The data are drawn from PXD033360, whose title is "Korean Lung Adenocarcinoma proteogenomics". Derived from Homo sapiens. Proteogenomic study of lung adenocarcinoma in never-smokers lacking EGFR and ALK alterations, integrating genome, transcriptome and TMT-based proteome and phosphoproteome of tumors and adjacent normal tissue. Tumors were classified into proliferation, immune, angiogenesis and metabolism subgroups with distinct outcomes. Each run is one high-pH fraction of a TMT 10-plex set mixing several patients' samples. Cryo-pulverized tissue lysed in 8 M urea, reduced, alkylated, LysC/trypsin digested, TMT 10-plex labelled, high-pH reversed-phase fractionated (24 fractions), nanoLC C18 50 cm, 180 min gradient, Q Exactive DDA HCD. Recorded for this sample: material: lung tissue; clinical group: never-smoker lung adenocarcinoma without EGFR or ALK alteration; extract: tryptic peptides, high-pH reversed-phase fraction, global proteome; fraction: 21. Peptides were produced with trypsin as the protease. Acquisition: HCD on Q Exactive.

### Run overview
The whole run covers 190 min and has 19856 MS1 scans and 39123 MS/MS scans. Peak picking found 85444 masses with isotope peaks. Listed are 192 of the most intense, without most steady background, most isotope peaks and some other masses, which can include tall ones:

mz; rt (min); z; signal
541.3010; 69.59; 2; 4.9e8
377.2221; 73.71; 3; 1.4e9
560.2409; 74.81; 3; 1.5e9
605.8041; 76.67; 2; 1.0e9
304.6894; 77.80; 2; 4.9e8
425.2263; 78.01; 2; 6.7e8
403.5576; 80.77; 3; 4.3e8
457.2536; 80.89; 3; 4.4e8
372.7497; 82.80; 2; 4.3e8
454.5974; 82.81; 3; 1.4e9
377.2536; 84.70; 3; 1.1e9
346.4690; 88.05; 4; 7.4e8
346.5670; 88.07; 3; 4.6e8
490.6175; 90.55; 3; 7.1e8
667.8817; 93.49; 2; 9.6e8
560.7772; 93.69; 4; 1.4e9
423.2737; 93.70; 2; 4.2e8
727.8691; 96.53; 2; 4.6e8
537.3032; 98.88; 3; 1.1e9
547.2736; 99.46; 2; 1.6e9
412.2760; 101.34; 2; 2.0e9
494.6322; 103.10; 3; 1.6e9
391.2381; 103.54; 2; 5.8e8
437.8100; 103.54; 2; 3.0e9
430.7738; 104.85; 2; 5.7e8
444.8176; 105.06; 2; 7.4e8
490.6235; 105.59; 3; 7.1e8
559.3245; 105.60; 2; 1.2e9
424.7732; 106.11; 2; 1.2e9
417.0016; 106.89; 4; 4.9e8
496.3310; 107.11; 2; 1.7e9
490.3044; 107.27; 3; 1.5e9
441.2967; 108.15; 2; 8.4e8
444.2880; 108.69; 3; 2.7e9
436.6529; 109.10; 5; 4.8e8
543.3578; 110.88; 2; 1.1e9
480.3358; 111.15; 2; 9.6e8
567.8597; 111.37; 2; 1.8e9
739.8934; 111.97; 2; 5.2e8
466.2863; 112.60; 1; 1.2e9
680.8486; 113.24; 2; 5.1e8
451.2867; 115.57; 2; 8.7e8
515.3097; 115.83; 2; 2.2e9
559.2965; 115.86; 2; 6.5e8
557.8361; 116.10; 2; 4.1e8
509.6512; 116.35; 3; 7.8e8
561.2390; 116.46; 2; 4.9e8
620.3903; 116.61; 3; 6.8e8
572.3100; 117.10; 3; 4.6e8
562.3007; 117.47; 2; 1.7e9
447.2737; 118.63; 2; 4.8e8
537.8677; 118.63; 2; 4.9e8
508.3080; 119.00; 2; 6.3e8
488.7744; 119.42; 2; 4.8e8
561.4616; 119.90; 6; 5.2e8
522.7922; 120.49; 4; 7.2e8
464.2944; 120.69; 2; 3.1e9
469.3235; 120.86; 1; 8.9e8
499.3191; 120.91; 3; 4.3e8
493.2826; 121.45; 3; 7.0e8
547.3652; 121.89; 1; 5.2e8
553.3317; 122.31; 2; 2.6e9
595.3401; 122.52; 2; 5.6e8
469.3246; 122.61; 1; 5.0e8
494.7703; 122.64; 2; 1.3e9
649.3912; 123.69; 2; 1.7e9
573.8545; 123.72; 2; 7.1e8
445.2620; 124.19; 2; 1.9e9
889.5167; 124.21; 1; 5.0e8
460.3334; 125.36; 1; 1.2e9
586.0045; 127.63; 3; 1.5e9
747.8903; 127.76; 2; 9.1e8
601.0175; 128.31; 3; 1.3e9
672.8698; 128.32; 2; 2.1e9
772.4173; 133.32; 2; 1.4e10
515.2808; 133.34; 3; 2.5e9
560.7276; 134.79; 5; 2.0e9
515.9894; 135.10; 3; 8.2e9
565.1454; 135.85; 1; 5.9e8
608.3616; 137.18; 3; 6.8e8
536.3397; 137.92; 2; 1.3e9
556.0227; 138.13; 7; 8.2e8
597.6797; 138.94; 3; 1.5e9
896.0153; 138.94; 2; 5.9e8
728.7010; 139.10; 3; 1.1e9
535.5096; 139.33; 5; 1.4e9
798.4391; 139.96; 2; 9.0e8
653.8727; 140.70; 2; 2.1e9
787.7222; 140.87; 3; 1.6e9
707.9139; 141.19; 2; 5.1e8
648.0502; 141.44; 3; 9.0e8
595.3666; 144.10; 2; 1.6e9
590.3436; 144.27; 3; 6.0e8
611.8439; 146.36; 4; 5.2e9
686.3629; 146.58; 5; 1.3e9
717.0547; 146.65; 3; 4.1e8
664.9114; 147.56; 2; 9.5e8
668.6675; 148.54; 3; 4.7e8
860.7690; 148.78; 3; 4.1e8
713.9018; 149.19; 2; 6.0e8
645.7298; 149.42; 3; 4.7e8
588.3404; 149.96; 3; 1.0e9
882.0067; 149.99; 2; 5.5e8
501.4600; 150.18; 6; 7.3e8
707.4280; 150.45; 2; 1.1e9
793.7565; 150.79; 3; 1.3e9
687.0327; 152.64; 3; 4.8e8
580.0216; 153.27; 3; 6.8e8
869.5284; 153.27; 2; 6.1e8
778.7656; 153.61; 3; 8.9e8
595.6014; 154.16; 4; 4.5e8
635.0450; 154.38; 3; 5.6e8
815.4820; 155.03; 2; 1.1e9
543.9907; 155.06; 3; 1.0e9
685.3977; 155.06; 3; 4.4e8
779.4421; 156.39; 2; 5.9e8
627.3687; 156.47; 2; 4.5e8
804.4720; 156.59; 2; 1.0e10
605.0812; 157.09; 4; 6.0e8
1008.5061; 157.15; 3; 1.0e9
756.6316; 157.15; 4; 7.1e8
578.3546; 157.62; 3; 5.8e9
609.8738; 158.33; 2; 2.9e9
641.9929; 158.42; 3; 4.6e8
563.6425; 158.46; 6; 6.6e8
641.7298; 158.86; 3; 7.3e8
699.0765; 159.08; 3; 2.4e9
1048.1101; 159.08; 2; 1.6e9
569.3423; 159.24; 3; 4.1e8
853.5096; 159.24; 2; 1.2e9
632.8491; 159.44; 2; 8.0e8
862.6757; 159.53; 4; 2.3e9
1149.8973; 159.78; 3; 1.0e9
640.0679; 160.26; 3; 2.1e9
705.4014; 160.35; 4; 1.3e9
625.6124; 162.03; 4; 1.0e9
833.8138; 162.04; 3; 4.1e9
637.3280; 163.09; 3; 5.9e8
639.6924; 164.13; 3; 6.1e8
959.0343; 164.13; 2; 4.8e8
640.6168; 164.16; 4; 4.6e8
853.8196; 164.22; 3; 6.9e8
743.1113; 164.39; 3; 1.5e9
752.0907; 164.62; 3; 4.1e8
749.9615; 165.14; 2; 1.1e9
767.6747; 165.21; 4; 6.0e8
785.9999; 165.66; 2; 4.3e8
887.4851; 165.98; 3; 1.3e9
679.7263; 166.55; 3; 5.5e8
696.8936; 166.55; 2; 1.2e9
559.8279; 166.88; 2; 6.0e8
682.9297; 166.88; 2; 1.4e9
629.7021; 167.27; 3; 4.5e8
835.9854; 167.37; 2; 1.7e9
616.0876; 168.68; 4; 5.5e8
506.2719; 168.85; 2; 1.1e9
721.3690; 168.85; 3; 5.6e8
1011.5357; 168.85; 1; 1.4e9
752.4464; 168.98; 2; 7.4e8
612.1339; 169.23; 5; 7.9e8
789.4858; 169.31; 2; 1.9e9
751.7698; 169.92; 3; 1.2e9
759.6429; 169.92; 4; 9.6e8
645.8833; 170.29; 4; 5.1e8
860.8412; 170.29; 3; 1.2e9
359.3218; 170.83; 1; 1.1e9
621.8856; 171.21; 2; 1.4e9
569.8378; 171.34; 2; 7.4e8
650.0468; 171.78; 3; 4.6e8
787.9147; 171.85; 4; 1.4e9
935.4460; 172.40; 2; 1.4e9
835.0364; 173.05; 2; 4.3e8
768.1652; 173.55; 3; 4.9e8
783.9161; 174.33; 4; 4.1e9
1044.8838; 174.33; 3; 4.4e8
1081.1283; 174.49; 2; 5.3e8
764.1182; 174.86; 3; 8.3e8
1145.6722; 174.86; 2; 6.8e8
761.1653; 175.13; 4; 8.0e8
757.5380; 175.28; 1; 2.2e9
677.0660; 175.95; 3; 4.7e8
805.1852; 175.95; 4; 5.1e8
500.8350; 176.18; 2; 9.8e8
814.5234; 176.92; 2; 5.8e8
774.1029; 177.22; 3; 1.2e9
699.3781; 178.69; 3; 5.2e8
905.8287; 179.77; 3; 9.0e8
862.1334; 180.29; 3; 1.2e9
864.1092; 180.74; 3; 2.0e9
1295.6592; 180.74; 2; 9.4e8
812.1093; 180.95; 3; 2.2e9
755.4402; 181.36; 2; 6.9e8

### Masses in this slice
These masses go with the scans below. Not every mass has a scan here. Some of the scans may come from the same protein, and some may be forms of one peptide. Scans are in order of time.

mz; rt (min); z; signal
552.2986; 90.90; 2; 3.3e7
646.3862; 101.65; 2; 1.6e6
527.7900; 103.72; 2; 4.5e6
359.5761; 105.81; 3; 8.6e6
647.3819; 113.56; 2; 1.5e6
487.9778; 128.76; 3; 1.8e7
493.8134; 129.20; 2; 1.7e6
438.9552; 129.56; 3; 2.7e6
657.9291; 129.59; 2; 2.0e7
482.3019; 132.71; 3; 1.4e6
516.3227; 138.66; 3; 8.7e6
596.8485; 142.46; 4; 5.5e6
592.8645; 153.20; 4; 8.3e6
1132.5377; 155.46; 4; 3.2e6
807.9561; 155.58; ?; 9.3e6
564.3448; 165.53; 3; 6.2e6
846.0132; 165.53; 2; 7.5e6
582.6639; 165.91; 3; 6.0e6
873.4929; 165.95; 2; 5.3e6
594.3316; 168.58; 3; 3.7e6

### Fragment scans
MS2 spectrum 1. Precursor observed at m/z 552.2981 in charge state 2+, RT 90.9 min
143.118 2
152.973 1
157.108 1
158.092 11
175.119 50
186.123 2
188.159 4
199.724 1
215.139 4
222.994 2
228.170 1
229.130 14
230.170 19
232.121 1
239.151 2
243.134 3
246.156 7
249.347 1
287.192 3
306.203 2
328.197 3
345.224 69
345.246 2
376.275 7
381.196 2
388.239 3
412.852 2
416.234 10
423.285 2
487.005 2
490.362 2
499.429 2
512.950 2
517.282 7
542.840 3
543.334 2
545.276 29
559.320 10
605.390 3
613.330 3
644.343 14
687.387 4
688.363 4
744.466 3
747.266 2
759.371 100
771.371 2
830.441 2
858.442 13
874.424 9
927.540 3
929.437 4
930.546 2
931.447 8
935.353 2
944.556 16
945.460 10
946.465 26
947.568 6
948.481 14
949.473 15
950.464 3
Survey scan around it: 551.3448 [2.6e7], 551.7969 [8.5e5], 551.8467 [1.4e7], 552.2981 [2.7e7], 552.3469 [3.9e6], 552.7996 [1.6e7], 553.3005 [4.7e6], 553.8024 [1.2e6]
Assignment: [TMT6plex]-GEEVDVAR
ID confidence: near certain, 99%
Marked peaks: y1+ +R = 175.12; y2+ +A = 246.16; y3+ +V = 345.22; y5+ +VD = 559.32; y6+ +E = 688.36; b1+ +[TMT6plex]-G = 287.19; b2+ +E = 416.23; b3+ +E = 545.28; b4+ +V = 644.34; b5+ +D = 759.37; b6+ +V = 858.44; y1-H2O+ = 157.11; y1-NH3+ = 158.09; y2-NH3+ = 229.13; y3-NH3+ = 328.20; a2+ = 388.24; a3+ = 517.28; a6+ = 830.44; intact tag = 230.17

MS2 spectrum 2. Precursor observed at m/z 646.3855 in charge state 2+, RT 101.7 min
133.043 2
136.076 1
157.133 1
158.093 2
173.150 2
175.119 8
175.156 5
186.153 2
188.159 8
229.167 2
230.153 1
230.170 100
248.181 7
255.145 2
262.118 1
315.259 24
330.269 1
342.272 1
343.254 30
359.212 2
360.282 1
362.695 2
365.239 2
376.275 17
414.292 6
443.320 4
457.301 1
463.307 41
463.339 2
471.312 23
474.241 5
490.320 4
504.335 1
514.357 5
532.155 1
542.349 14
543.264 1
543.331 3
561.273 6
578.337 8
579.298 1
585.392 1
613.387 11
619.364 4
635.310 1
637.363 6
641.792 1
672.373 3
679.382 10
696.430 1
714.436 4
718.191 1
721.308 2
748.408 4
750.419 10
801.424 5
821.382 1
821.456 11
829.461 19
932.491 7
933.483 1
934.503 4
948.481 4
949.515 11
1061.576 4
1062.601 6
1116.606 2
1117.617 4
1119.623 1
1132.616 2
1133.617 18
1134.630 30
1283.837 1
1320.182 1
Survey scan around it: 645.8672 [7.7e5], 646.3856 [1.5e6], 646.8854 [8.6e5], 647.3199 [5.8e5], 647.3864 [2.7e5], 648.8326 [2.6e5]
Assignment: [TMT6plex]-IQAATDSK[TMT6plex]
ID confidence: near certain, 99%
Marked peaks: y1+ +K[TMT6plex] = 376.28; y2+ +S = 463.31; y3+ +D = 578.34; y4+ +T = 679.38; y5+ +A = 750.42; y6+ +A = 821.46; y7+ +Q = 949.52; b1+ +[TMT6plex]-I = 343.25; b2+ +Q = 471.31; b3+ +A = 542.35; b4+ +A = 613.39; b5+ +T = 714.44; b6+ +D = 829.46; y7-NH3+ = 932.49; b5-H2O+ = 696.43; a1+ = 315.26; a2+ = 443.32; a3+ = 514.36; a4+ = 585.39; intact tag = 230.17
Likely co-fragmented peptide: [TMT6plex]-LAEEENK[TMT6plex]/2 at m/z 645.87, with b2+ = 414.29; y2+ = 490.32; b3+ = 543.33; y3+ = 619.36; b4+ = 672.37; y4+ = 748.41; b5+ = 801.42; y6+ = 948.48

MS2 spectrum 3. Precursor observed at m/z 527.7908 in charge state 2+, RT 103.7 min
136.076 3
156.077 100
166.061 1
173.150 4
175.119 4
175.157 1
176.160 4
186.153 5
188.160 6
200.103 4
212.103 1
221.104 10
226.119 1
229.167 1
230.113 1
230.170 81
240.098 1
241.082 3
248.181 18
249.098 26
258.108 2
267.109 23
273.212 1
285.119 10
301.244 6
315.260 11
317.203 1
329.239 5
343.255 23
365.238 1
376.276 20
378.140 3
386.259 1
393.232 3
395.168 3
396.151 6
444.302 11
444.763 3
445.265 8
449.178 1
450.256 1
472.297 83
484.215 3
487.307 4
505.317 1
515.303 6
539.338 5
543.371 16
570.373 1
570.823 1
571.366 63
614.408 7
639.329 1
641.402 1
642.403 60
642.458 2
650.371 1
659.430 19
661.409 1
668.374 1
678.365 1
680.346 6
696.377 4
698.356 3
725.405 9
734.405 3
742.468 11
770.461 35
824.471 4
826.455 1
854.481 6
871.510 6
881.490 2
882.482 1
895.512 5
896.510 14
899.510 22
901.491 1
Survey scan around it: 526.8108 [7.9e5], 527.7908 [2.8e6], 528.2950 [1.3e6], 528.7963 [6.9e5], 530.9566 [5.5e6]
Assignment: [TMT6plex]-LEVAQEH
ID confidence: near certain, 98%
Marked peaks: y1+ +H = 156.08; y2+ +E = 285.12; y4+ +AQ = 484.22; b1+ +[TMT6plex]-L = 343.26; b2+ +E = 472.30; b3+ +V = 571.37; b4+ +A = 642.40; b5+ +Q = 770.46; b6+ +E = 899.51; y2-H2O+ = 267.11; y3-H2O+ = 395.17; y3-NH3+ = 396.15; b6-H2O+ = 881.49; b6-NH3+ = 882.48; a1+ = 315.26; a2+ = 444.30; a3+ = 543.37; a4+ = 614.41; a5+ = 742.47; a6+ = 871.51; int(AQ) = 200.10; int(QE-CO) = 230.11; int(QE-H2O) = 240.10; int(QE) = 258.11; intact tag = 230.17

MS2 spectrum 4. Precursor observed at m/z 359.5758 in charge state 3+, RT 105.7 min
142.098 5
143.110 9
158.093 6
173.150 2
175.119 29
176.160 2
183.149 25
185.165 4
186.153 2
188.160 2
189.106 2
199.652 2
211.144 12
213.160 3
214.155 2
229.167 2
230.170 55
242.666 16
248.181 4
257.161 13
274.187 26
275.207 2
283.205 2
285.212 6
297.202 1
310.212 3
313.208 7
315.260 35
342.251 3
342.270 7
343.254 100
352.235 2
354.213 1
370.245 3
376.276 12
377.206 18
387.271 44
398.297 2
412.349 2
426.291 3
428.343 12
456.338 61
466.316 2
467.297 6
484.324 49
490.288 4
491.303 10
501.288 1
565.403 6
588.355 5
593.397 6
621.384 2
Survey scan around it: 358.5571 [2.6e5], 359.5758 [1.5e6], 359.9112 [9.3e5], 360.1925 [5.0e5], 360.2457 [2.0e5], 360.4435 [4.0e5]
Assignment: [TMT6plex]-IIHPIVR
ID confidence: near certain, 99%
Marked peaks: y1+ +R = 175.12; y2+ +V = 274.19; y3+ +I = 387.27; y4+ +P = 484.32; y4++ = 242.67; y5+ +H = 621.38; b1+ +[TMT6plex]-I = 343.25; b2+ +I = 456.34; b3+ +H = 593.40; b3++ = 297.20; y1-NH3+ = 158.09; y2-NH3+ = 257.16; y3-NH3+ = 370.25; y4-H2O+ = 466.32; y4-NH3+ = 467.30; a1+ = 315.26; a2+ = 428.34; a3+ = 565.40; int(PI-CO) = 183.15; int(IV-CO) = 185.17; int(PI) = 211.14; int(IV) = 213.16; int(PIV) = 310.21; intact tag = 230.17

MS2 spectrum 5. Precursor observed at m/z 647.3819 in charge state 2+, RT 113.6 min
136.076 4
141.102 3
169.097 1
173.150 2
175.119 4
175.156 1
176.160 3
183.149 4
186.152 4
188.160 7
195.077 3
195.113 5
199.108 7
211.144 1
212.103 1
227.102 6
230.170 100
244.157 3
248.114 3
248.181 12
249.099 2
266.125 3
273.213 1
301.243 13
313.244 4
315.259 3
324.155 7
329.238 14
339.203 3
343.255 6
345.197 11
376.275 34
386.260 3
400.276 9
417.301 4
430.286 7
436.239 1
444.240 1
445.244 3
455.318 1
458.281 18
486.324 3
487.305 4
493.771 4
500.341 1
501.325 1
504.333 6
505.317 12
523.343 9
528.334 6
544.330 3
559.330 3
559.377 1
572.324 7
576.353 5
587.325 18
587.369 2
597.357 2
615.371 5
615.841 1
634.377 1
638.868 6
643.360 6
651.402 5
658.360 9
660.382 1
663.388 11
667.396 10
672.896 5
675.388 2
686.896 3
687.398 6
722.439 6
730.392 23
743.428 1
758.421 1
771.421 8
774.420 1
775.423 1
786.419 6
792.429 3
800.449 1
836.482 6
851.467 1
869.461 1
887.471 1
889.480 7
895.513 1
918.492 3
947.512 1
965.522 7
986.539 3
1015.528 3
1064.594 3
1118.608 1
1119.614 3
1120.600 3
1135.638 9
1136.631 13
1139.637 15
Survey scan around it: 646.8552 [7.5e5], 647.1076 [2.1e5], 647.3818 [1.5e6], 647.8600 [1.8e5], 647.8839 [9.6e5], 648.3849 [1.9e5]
Assignment: [TMT6plex]-VENAQFK[TMT6plex]
ID confidence: near certain, 99%
Marked peaks: y1+ +K[TMT6plex] = 376.28; y2+ +F = 523.34; y3+ +Q = 651.40; y4+ +A = 722.44; y5+ +N = 836.48; y6+ +E = 965.52; b1+ +[TMT6plex]-V = 329.24; b2+ +E = 458.28; b3+ +N = 572.32; b4+ +A = 643.36; b5+ +Q = 771.42; b6+ +F = 918.49; y3-NH3+ = 634.38; y6-H2O+ = 947.51; a1+ = 301.24; a2+ = 430.29; a3+ = 544.33; a5+ = 743.43; precursor-NH3++ = 638.87; intact tag = 230.17

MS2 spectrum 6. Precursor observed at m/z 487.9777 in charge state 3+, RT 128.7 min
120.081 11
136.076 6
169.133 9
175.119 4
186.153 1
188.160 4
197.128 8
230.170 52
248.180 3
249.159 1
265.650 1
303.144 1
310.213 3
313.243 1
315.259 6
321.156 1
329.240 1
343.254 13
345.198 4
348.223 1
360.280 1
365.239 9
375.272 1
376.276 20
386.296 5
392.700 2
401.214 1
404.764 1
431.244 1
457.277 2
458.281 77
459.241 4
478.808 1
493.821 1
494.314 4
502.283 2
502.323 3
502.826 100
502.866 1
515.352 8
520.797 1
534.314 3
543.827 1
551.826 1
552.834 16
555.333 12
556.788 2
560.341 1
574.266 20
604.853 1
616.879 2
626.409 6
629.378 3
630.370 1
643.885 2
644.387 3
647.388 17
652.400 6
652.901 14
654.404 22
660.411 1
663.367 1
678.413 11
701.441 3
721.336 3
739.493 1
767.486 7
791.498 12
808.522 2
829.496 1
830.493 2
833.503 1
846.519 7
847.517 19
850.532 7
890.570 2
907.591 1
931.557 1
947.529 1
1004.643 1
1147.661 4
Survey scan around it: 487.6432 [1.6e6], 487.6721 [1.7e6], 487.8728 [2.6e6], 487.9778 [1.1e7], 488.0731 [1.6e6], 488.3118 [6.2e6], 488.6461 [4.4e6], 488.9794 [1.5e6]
Assignment: [TMT6plex]-LDPVLYRK[TMT6plex]
ID confidence: near certain, 99%
Marked peaks: y1+ +K[TMT6plex] = 376.28; y3++ +YR = 348.22; y4+ +L = 808.52; y4++ = 404.76; y5+ +V = 907.59; y6+ +P = 1004.64; y6++ = 502.83; y7++ +D = 560.34; b1+ +[TMT6plex]-L = 343.25; b2+ +D = 458.28; b3+ +P = 555.33; b4+ +V = 654.40; b5+ +L = 767.49; b7++ +YR = 543.83; y2-NH3+ = 515.35; y3-NH3+ = 678.41; y4-NH3+ = 791.50; y5-NH3+ = 890.57; y6-NH3++ = 494.31; y7-NH3++ = 551.83; a1+ = 315.26; a4+ = 626.41; a5+ = 739.49; int(PV-CO) = 169.13; int(PV) = 197.13; int(PVL) = 310.21; int(PVLYR) = 629.38; imm(Y) = 136.08; intact tag = 230.17

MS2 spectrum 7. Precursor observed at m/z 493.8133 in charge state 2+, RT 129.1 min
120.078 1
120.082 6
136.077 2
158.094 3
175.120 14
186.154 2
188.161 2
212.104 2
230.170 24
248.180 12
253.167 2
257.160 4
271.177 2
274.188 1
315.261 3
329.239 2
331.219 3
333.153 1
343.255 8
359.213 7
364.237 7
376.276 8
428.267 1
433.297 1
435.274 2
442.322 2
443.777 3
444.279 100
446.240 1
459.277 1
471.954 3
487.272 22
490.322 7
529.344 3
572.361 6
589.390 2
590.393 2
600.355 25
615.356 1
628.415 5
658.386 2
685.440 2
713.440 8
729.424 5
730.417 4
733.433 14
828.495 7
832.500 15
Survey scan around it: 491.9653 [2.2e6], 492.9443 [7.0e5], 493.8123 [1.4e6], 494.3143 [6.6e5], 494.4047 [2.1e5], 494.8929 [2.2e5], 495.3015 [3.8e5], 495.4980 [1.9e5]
Assignment: no peptide assigned

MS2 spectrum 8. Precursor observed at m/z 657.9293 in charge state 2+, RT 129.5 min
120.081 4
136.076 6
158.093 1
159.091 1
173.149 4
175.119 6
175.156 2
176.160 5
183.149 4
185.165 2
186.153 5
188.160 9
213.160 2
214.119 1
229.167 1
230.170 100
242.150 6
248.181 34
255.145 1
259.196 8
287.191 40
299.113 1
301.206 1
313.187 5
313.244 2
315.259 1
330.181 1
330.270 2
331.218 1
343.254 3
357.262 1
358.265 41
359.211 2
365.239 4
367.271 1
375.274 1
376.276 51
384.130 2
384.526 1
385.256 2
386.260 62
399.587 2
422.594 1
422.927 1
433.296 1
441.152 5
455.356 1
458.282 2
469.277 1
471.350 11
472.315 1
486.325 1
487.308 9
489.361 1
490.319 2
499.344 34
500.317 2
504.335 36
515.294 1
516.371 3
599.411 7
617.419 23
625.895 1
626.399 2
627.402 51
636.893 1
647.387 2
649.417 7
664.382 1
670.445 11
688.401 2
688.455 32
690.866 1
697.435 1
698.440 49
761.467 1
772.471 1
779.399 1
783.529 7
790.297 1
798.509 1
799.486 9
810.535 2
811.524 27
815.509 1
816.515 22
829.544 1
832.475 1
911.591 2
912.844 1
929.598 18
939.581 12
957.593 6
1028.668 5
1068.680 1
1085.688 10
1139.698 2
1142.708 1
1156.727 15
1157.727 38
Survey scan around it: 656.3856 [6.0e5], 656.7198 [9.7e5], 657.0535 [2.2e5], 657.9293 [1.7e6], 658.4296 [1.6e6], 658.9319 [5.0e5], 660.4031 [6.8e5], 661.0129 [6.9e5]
Assignment: [TMT6plex]-GVIQAIQK[TMT6plex]
ID confidence: near certain, 99%
Marked peaks: y1+ +K[TMT6plex] = 376.28; y2+ +Q = 504.34; y3+ +I = 617.42; y4+ +A = 688.46; y5+ +Q = 816.52; y6+ +I = 929.60; y7+ +V = 1028.67; b1+ +[TMT6plex]-G = 287.19; b2+ +V = 386.26; b3+ +I = 499.34; b4+ +Q = 627.40; b5+ +A = 698.44; b6+ +I = 811.52; b7+ +Q = 939.58; y2-H2O+ = 486.33; y2-NH3+ = 487.31; y3-H2O+ = 599.41; y4-H2O+ = 670.45; y5-NH3+ = 799.49; a1+ = 259.20; a2+ = 358.27; a3+ = 471.35; a6+ = 783.53; a7+ = 911.59; precursor-NH3++ = 649.42; int(VI-CO) = 185.17; int(VI) = 213.16; int(IQ) = 242.15; int(IQA) = 313.19; intact tag = 230.17

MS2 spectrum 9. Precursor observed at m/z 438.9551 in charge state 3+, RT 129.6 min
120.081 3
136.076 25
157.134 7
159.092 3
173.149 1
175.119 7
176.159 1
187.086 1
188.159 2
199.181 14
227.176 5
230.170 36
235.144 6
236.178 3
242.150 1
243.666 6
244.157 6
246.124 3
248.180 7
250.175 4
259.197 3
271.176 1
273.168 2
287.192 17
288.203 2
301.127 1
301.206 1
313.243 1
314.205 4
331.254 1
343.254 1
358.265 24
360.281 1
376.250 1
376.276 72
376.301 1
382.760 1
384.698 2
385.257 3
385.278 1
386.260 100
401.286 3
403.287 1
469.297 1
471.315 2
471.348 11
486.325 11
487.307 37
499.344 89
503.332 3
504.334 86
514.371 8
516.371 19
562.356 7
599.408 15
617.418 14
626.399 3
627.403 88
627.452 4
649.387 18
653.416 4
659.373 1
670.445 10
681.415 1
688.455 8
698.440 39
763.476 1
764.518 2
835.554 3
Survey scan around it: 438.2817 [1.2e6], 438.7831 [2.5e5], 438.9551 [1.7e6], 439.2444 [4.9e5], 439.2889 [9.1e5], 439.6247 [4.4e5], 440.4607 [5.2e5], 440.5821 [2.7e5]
The same neutral mass as scan 8, in a different charge state and at about the same time. The peaks in common include that scan's b2+, b3+, b4+, b5+, y1+, y2+, y3+ and y4+.
Assignment: [TMT6plex]-GVIQAIQK[TMT6plex]
ID confidence: near certain, 99%
Marked peaks: y1+ +K[TMT6plex] = 376.28; y2+ +Q = 504.33; y3+ +I = 617.42; y4+ +A = 688.46; b1+ +[TMT6plex]-G = 287.19; b2+ +V = 386.26; b3+ +I = 499.34; b4+ +Q = 627.40; b5+ +A = 698.44; y2-H2O+ = 486.33; y2-NH3+ = 487.31; y2-NH3++ = 244.16; y3-H2O+ = 599.41; y4-H2O+ = 670.45; b5-NH3+ = 681.42; a1+ = 259.20; a2+ = 358.27; a3+ = 471.35; int(IQ) = 242.15; intact tag = 230.17

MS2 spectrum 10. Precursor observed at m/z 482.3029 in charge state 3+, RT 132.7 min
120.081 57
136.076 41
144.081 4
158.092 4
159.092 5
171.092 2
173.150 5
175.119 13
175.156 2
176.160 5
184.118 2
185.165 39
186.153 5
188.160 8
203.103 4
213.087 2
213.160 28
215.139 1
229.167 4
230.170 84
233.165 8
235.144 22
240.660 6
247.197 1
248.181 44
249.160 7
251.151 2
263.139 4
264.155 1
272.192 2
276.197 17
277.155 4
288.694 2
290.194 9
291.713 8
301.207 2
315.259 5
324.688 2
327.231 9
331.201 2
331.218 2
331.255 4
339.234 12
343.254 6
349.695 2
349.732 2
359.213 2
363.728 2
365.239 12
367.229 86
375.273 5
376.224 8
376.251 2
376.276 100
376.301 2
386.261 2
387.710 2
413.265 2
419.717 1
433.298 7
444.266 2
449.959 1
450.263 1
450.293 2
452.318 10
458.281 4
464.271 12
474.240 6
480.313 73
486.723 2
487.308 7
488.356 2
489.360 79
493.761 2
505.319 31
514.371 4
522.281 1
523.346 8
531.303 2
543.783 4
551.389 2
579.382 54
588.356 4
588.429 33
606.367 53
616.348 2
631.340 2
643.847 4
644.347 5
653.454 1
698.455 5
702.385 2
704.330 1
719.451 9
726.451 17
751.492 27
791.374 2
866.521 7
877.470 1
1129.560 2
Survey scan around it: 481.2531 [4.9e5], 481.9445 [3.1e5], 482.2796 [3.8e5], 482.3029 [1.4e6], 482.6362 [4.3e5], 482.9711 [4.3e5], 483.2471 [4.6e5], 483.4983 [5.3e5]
Assignment: [TMT6plex]-HIVFLTEK[TMT6plex]
ID confidence: near certain, 99%
Marked peaks: y1+ +K[TMT6plex] = 376.28; y2+ +E = 505.32; y3+ +T = 606.37; y4+ +L = 719.45; y5+ +F = 866.52; b1+ +[TMT6plex]-H = 367.23; b1++ = 184.12; b2+ +I = 480.31; b2++ = 240.66; b3+ +V = 579.38; b3++ = 290.19; b4+ +F = 726.45; b4++ = 363.73; y2-H2O+ = 487.31; y3-H2O+ = 588.36; a1+ = 339.23; a2+ = 452.32; a3+ = 551.39; a4+ = 698.46; int(IV-CO) = 185.17; int(IV) = 213.16; int(LT) = 215.14; imm(F) = 120.08; intact tag = 230.17

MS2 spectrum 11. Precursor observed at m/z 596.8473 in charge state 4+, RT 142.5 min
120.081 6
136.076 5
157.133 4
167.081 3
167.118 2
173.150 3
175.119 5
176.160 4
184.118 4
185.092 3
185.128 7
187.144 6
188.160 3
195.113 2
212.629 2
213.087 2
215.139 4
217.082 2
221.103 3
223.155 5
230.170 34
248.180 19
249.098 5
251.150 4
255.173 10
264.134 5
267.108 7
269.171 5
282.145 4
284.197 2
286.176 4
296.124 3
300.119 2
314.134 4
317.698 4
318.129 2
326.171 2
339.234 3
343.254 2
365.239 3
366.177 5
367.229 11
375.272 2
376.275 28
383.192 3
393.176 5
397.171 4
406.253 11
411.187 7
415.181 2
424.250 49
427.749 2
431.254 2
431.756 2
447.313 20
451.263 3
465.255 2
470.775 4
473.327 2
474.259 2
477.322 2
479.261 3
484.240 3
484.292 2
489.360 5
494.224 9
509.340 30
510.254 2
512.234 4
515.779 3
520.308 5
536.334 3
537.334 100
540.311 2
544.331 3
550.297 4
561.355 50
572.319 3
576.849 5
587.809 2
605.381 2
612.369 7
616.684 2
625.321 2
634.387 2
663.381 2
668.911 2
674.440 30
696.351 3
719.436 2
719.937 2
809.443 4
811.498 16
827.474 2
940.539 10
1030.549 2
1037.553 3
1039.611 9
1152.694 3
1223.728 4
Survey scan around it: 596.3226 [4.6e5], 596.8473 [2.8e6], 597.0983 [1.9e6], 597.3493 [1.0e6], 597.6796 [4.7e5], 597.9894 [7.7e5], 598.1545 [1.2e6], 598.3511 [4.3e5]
Assignment: [TMT6plex]-HGLPPSETIAIVEHINAK[TMT6plex]
ID confidence: near certain, 99%
Marked peaks: y1+ +K[TMT6plex] = 376.28; y2+ +A = 447.31; y3+ +N = 561.36; y4+ +I = 674.44; y5+ +H = 811.50; y5++ = 406.25; y6+ +E = 940.54; y6++ = 470.78; y7+ +V = 1039.61; y7++ = 520.31; y8+ +I = 1152.69; y8++ = 576.85; y9+ +A = 1223.73; y9++ = 612.37; y10++ +I = 668.91; y11++ +T = 719.44; y13++ +SE = 827.47; y15+++ +PP = 616.68; b1+ +[TMT6plex]-H = 367.23; b1++ = 184.12; b2+ +G = 424.25; b2++ = 212.63; b3+ +L = 537.33; b3++ = 269.17; b4+ +P = 634.39; b4++ = 317.70; b7++ +PSE = 474.26; y3-NH3+ = 544.33; b7-H2O++ = 465.26; b8-H2O+ = 1030.55; b8-H2O++ = 515.78; b9-H2O++ = 572.32; a1+ = 339.23; a3+ = 509.34; int(IA-CO) = 157.13; int(PS-H2O) = 167.08; int(PP-CO) = 167.12; int(PS) = 185.09; int(IA) = 185.13; int(TI-CO) = 187.14; int(PP) = 195.11; int(TI) = 215.14; int(SE) = 217.08; int(HI-CO) = 223.16; int(EH-H2O) = 249.10; int(HI) = 251.15; int(PPS-H2O) = 264.13; int(EH) = 267.11; int(PPS) = 282.15; int(AIV) = 284.20; int(TIA) = 286.18; int(PSE-H2O) = 296.12; int(SET-H2O) = 300.12; int(PSE) = 314.13; int(SET) = 318.13; int(VEH) = 366.18; int(PPSE) = 411.19; int(PSET) = 415.18; int(IVEH) = 479.26; int(PPSET) = 512.23; int(PPSETI) = 625.32; intact tag = 230.17; y11++ isotope = 719.94

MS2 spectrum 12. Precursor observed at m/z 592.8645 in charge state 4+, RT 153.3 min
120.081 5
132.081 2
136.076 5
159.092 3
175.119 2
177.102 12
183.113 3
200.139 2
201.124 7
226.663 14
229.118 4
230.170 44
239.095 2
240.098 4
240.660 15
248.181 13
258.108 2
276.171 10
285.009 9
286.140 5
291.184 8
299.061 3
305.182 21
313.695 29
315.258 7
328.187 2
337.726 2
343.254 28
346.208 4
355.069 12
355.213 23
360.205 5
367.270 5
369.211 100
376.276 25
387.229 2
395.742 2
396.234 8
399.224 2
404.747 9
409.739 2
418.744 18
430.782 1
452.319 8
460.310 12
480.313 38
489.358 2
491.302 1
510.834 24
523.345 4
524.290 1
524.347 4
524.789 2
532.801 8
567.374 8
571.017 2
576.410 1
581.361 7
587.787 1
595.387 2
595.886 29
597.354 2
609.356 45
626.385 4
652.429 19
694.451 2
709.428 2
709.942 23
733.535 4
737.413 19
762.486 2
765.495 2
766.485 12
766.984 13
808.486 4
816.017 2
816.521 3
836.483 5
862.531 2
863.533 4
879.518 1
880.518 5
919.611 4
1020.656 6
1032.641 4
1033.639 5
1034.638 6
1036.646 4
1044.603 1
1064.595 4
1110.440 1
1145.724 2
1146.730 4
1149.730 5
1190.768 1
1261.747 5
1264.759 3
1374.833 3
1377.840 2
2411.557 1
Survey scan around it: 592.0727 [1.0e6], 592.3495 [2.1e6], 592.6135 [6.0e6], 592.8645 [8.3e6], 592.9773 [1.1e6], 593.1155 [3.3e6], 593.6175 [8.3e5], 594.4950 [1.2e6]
Assignment: not identified

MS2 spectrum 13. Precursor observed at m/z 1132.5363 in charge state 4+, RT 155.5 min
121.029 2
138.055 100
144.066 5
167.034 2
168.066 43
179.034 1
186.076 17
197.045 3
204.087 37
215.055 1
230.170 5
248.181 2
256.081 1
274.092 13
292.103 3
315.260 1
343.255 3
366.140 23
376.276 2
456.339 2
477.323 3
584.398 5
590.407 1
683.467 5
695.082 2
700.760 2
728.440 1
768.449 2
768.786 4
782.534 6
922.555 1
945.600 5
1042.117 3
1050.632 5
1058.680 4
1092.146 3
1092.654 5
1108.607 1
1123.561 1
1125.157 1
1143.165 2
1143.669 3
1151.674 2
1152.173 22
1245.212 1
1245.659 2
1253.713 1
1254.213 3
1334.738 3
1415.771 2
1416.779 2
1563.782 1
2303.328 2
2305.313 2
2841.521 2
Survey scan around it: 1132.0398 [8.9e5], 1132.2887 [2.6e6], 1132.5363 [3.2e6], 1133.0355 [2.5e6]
Assignment: [TMT6plex]-LLQVVYLHSNNITK[TMT6plex] with an N-glycan of about 2426 Da, composition not settled, taking the precursor as the M+1 isotope peak
ID confidence: very likely, 90%
Marked peaks: y1+ +K[TMT6plex] = 376.28; y2+ +T = 477.32; y3+ +I = 590.41; b1+ +[TMT6plex]-L = 343.26; b2+ +L = 456.34; b3+ +Q = 584.40; b4+ +V = 683.47; b5+ +V = 782.53; b6+ +Y = 945.60; b7+ +L = 1058.68; a1+ = 315.26; ox HexNAc fragment = 138.06; ox HexNAc fragment = 144.07; ox HexNAc-2H2O = 168.07; ox HexNAc-H2O = 186.08; ox HexNAc = 204.09; ox HexHexNAc = 366.14; Y0+++ = 700.76; Y1+++ = 768.45; Y0++ = 1050.63; Y1++ = 1152.17; Y2++ = 1253.71; Y3++ = 1334.74; Y4++ = 1415.77; Y1+ = 2303.33; intact tag = 230.17; Y1+++ isotope = 768.79; Y2++ isotope = 1254.21

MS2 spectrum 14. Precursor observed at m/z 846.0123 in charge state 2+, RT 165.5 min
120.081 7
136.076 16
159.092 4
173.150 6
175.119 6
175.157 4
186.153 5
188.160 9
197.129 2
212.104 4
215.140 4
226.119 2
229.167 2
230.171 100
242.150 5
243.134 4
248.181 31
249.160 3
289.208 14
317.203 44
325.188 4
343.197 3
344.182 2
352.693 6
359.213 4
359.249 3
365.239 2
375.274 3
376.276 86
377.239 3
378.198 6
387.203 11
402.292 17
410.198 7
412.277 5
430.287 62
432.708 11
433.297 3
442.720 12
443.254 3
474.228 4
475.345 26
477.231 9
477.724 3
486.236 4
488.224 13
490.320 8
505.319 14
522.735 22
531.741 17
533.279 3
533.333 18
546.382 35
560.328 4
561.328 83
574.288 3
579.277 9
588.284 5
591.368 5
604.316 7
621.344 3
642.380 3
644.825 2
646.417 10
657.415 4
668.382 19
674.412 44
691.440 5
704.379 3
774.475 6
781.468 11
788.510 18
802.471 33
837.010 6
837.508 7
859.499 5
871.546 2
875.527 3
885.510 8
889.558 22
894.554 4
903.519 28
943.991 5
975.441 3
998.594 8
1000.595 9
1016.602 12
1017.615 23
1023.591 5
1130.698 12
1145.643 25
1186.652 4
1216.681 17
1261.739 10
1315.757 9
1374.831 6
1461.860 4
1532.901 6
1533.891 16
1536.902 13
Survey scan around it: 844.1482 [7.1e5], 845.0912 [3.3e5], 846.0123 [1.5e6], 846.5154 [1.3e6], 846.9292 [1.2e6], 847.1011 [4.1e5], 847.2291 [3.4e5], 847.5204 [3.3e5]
Assignment: [TMT6plex]-SLMIQTLEAVK[TMT6plex]
ID confidence: near certain, 99%
Marked peaks: y1+ +K[TMT6plex] = 376.28; y2+ +V = 475.35; y3+ +A = 546.38; y5+ +LE = 788.51; y6+ +T = 889.56; y7+ +Q = 1017.62; y8+ +I = 1130.70; y9+ +M = 1261.74; y10+ +L = 1374.83; b1+ +[TMT6plex]-S = 317.20; b2+ +L = 430.29; b3+ +M = 561.33; b4+ +I = 674.41; b5+ +Q = 802.47; b6+ +T = 903.52; b7+ +L = 1016.60; b8+ +E = 1145.64; b9+ +A = 1216.68; b10+ +V = 1315.76; y1-NH3+ = 359.25; y4-H2O+ = 657.42; y6-H2O+ = 871.55; y7-NH3+ = 1000.60; b2-H2O+ = 412.28; b6-H2O+ = 885.51; b7-H2O+ = 998.59; a1+ = 289.21; a2+ = 402.29; a3+ = 533.33; a4+ = 646.42; a5+ = 774.48; a6+ = 875.53; precursor-H2O++ = 837.01; precursor-NH3++ = 837.51; int(TL-H2O) = 197.13; int(TL) = 215.14; int(IQ) = 242.15; int(LE) = 243.13; int(IQT-H2O) = 325.19; int(IQT) = 343.20; int(TLE) = 344.18; intact tag = 230.17

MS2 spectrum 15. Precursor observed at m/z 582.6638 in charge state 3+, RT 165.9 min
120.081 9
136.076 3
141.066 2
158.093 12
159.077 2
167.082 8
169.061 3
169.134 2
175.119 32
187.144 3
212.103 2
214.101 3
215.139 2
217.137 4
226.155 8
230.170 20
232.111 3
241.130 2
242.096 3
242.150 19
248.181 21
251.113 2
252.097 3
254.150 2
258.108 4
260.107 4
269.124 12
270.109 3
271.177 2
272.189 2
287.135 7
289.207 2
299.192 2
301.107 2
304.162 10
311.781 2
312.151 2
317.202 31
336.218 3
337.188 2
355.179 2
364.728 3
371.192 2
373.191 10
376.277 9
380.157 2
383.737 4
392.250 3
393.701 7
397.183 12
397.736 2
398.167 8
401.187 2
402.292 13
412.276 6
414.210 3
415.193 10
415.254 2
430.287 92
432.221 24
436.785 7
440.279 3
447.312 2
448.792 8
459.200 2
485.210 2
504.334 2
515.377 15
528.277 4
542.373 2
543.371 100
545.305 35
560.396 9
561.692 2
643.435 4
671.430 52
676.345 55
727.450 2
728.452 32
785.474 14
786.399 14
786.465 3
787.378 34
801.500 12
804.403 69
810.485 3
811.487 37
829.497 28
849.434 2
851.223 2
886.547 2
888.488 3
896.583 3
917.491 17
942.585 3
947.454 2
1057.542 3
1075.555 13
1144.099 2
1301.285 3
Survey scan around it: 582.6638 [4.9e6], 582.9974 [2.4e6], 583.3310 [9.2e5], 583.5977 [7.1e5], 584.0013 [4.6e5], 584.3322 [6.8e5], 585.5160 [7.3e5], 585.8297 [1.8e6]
Assignment: [TMT6plex]-SLLQGTIQMIQER
ID confidence: near certain, 99%
Marked peaks: y1+ +R = 175.12; y2+ +E = 304.16; y3+ +Q = 432.22; y4+ +I = 545.31; y5+ +M = 676.35; y6+ +Q = 804.40; y7+ +I = 917.49; y9+ +GT = 1075.56; b1+ +[TMT6plex]-S = 317.20; b2+ +L = 430.29; b3+ +L = 543.37; b4+ +Q = 671.43; b5+ +G = 728.45; b6+ +T = 829.50; b7+ +I = 942.59; y1-NH3+ = 158.09; y2-NH3+ = 287.14; y3-H2O+ = 414.21; y3-NH3+ = 415.19; y4-NH3+ = 528.28; y6-H2O+ = 786.40; y6-NH3+ = 787.38; y6-H2O++ = 393.70; y9-H2O+ = 1057.54; b2-H2O+ = 412.28; b6-H2O+ = 811.49; a1+ = 289.21; a2+ = 402.29; a3+ = 515.38; a4+ = 643.44; a6+ = 801.50; int(GT-H2O) = 141.07; int(GT) = 159.08; int(TI-CO) = 187.14; int(TI) = 215.14; int(QM-CO) = 232.11; int(LQ) = 242.15; int(QE) = 258.11; int(QM) = 260.11; int(IQE) = 371.19; int(IQM) = 373.19; intact tag = 230.17

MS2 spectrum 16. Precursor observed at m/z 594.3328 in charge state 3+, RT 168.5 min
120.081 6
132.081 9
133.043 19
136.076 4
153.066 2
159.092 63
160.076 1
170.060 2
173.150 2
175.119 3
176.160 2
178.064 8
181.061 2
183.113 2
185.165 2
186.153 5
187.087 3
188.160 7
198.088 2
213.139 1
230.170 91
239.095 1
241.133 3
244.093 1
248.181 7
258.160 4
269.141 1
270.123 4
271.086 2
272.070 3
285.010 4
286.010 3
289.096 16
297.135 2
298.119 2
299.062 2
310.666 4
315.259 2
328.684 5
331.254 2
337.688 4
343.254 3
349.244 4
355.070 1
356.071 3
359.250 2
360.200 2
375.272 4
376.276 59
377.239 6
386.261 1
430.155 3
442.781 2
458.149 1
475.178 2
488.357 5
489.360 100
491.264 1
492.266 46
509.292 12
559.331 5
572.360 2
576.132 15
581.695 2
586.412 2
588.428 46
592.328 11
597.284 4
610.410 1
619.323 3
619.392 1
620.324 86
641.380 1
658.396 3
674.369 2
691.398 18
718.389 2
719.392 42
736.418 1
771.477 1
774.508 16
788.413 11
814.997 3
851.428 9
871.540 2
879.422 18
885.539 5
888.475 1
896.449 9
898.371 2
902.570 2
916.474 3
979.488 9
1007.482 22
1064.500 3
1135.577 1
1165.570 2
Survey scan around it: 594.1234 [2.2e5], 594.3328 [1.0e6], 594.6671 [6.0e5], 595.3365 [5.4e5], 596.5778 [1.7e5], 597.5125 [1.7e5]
Assignment: [TMT6plex]-FDQVC[Carbamidomethyl]QWVLK[TMT6plex]
ID confidence: near certain, 99%
Marked peaks: y1+ +K[TMT6plex] = 376.28; y2+ +L = 489.36; y3+ +V = 588.43; y4+ +W = 774.51; y5+ +Q = 902.57; b1+ +[TMT6plex]-F = 377.24; b2+ +D = 492.27; b3+ +Q = 620.32; b4+ +V = 719.39; b5+ +C[Carbamidomethyl] = 879.42; b6+ +Q = 1007.48; y1-NH3+ = 359.25; y5-NH3+ = 885.54; a1+ = 349.24; a3+ = 592.33; a4+ = 691.40; a5+ = 851.43; a6+ = 979.49; int(DQ) = 244.09; int(C[Carbamidomethyl]Q) = 289.10; int(C[Carbamidomethyl]QW) = 475.18; imm(F) = 120.08; imm(C(cam)) = 133.04; imm(W) = 159.09; intact tag = 230.17

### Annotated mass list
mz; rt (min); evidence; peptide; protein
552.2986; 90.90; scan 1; [TMT6plex]-GEEVDVAR; DDAH1
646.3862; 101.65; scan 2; [TMT6plex]-IQAATDSK[TMT6plex]; CEMIP2
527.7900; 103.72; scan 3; [TMT6plex]-LEVAQEH; PLPBP
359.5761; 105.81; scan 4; [TMT6plex]-IIHPIVR; MTOR
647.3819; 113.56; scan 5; [TMT6plex]-VENAQFK[TMT6plex]; TASOR
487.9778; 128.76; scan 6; [TMT6plex]-LDPVLYRK[TMT6plex]; GLG1
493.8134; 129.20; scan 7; not assigned; -
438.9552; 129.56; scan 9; [TMT6plex]-GVIQAIQK[TMT6plex]; RTN4
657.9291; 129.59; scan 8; [TMT6plex]-GVIQAIQK[TMT6plex]; RTN4
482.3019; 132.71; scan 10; [TMT6plex]-HIVFLTEK[TMT6plex]; TASOR
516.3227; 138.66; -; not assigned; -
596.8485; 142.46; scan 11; [TMT6plex]-HGLPPSETIAIVEHINAK[TMT6plex]; PLPBP
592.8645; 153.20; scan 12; not assigned; -
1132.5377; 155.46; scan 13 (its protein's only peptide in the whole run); [TMT6plex]-LLQVVYLHSNNITK[TMT6plex] carrying about 2426 Da of N-glycan of unsettled composition, taking the precursor as the M+1 isotope peak; BGN (rests on one peptide)
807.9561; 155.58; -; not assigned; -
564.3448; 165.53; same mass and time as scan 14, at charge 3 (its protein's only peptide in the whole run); [TMT6plex]-SLMIQTLEAVK[TMT6plex]; MRPS7 (rests on one peptide)
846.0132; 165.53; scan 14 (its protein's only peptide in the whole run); [TMT6plex]-SLMIQTLEAVK[TMT6plex]; MRPS7 (rests on one peptide)
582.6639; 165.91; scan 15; [TMT6plex]-SLLQGTIQMIQER; CEMIP2
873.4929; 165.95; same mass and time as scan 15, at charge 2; [TMT6plex]-SLLQGTIQMIQER; CEMIP2
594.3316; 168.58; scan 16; [TMT6plex]-FDQVC[Carbamidomethyl]QWVLK[TMT6plex]; MTOR

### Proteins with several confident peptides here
- Scans 2 and 15: 2 peptides of Cell surface hyaluronidase CEMIP2 (CEMIP2, Q9UHN6). These scans cover residues 321-333 and 1154-1161 of its 1383 residues.
- Scans 3 and 11: 2 peptides of Pyridoxal phosphate homeostasis protein (PLPBP, O94903). These scans cover residues 154-171 and 269-275 of its 275 residues.
- Scans 4 and 16: 2 peptides of Serine/threonine-protein kinase mTOR (MTOR, P42345). These scans cover residues 370-379 and 1155-1161 of its 2549 residues.
- Scans 5 and 10: 2 peptides of Protein TASOR (TASOR, Q9UK61). These scans cover residues 833-839 and 1434-1441 of its 1670 residues.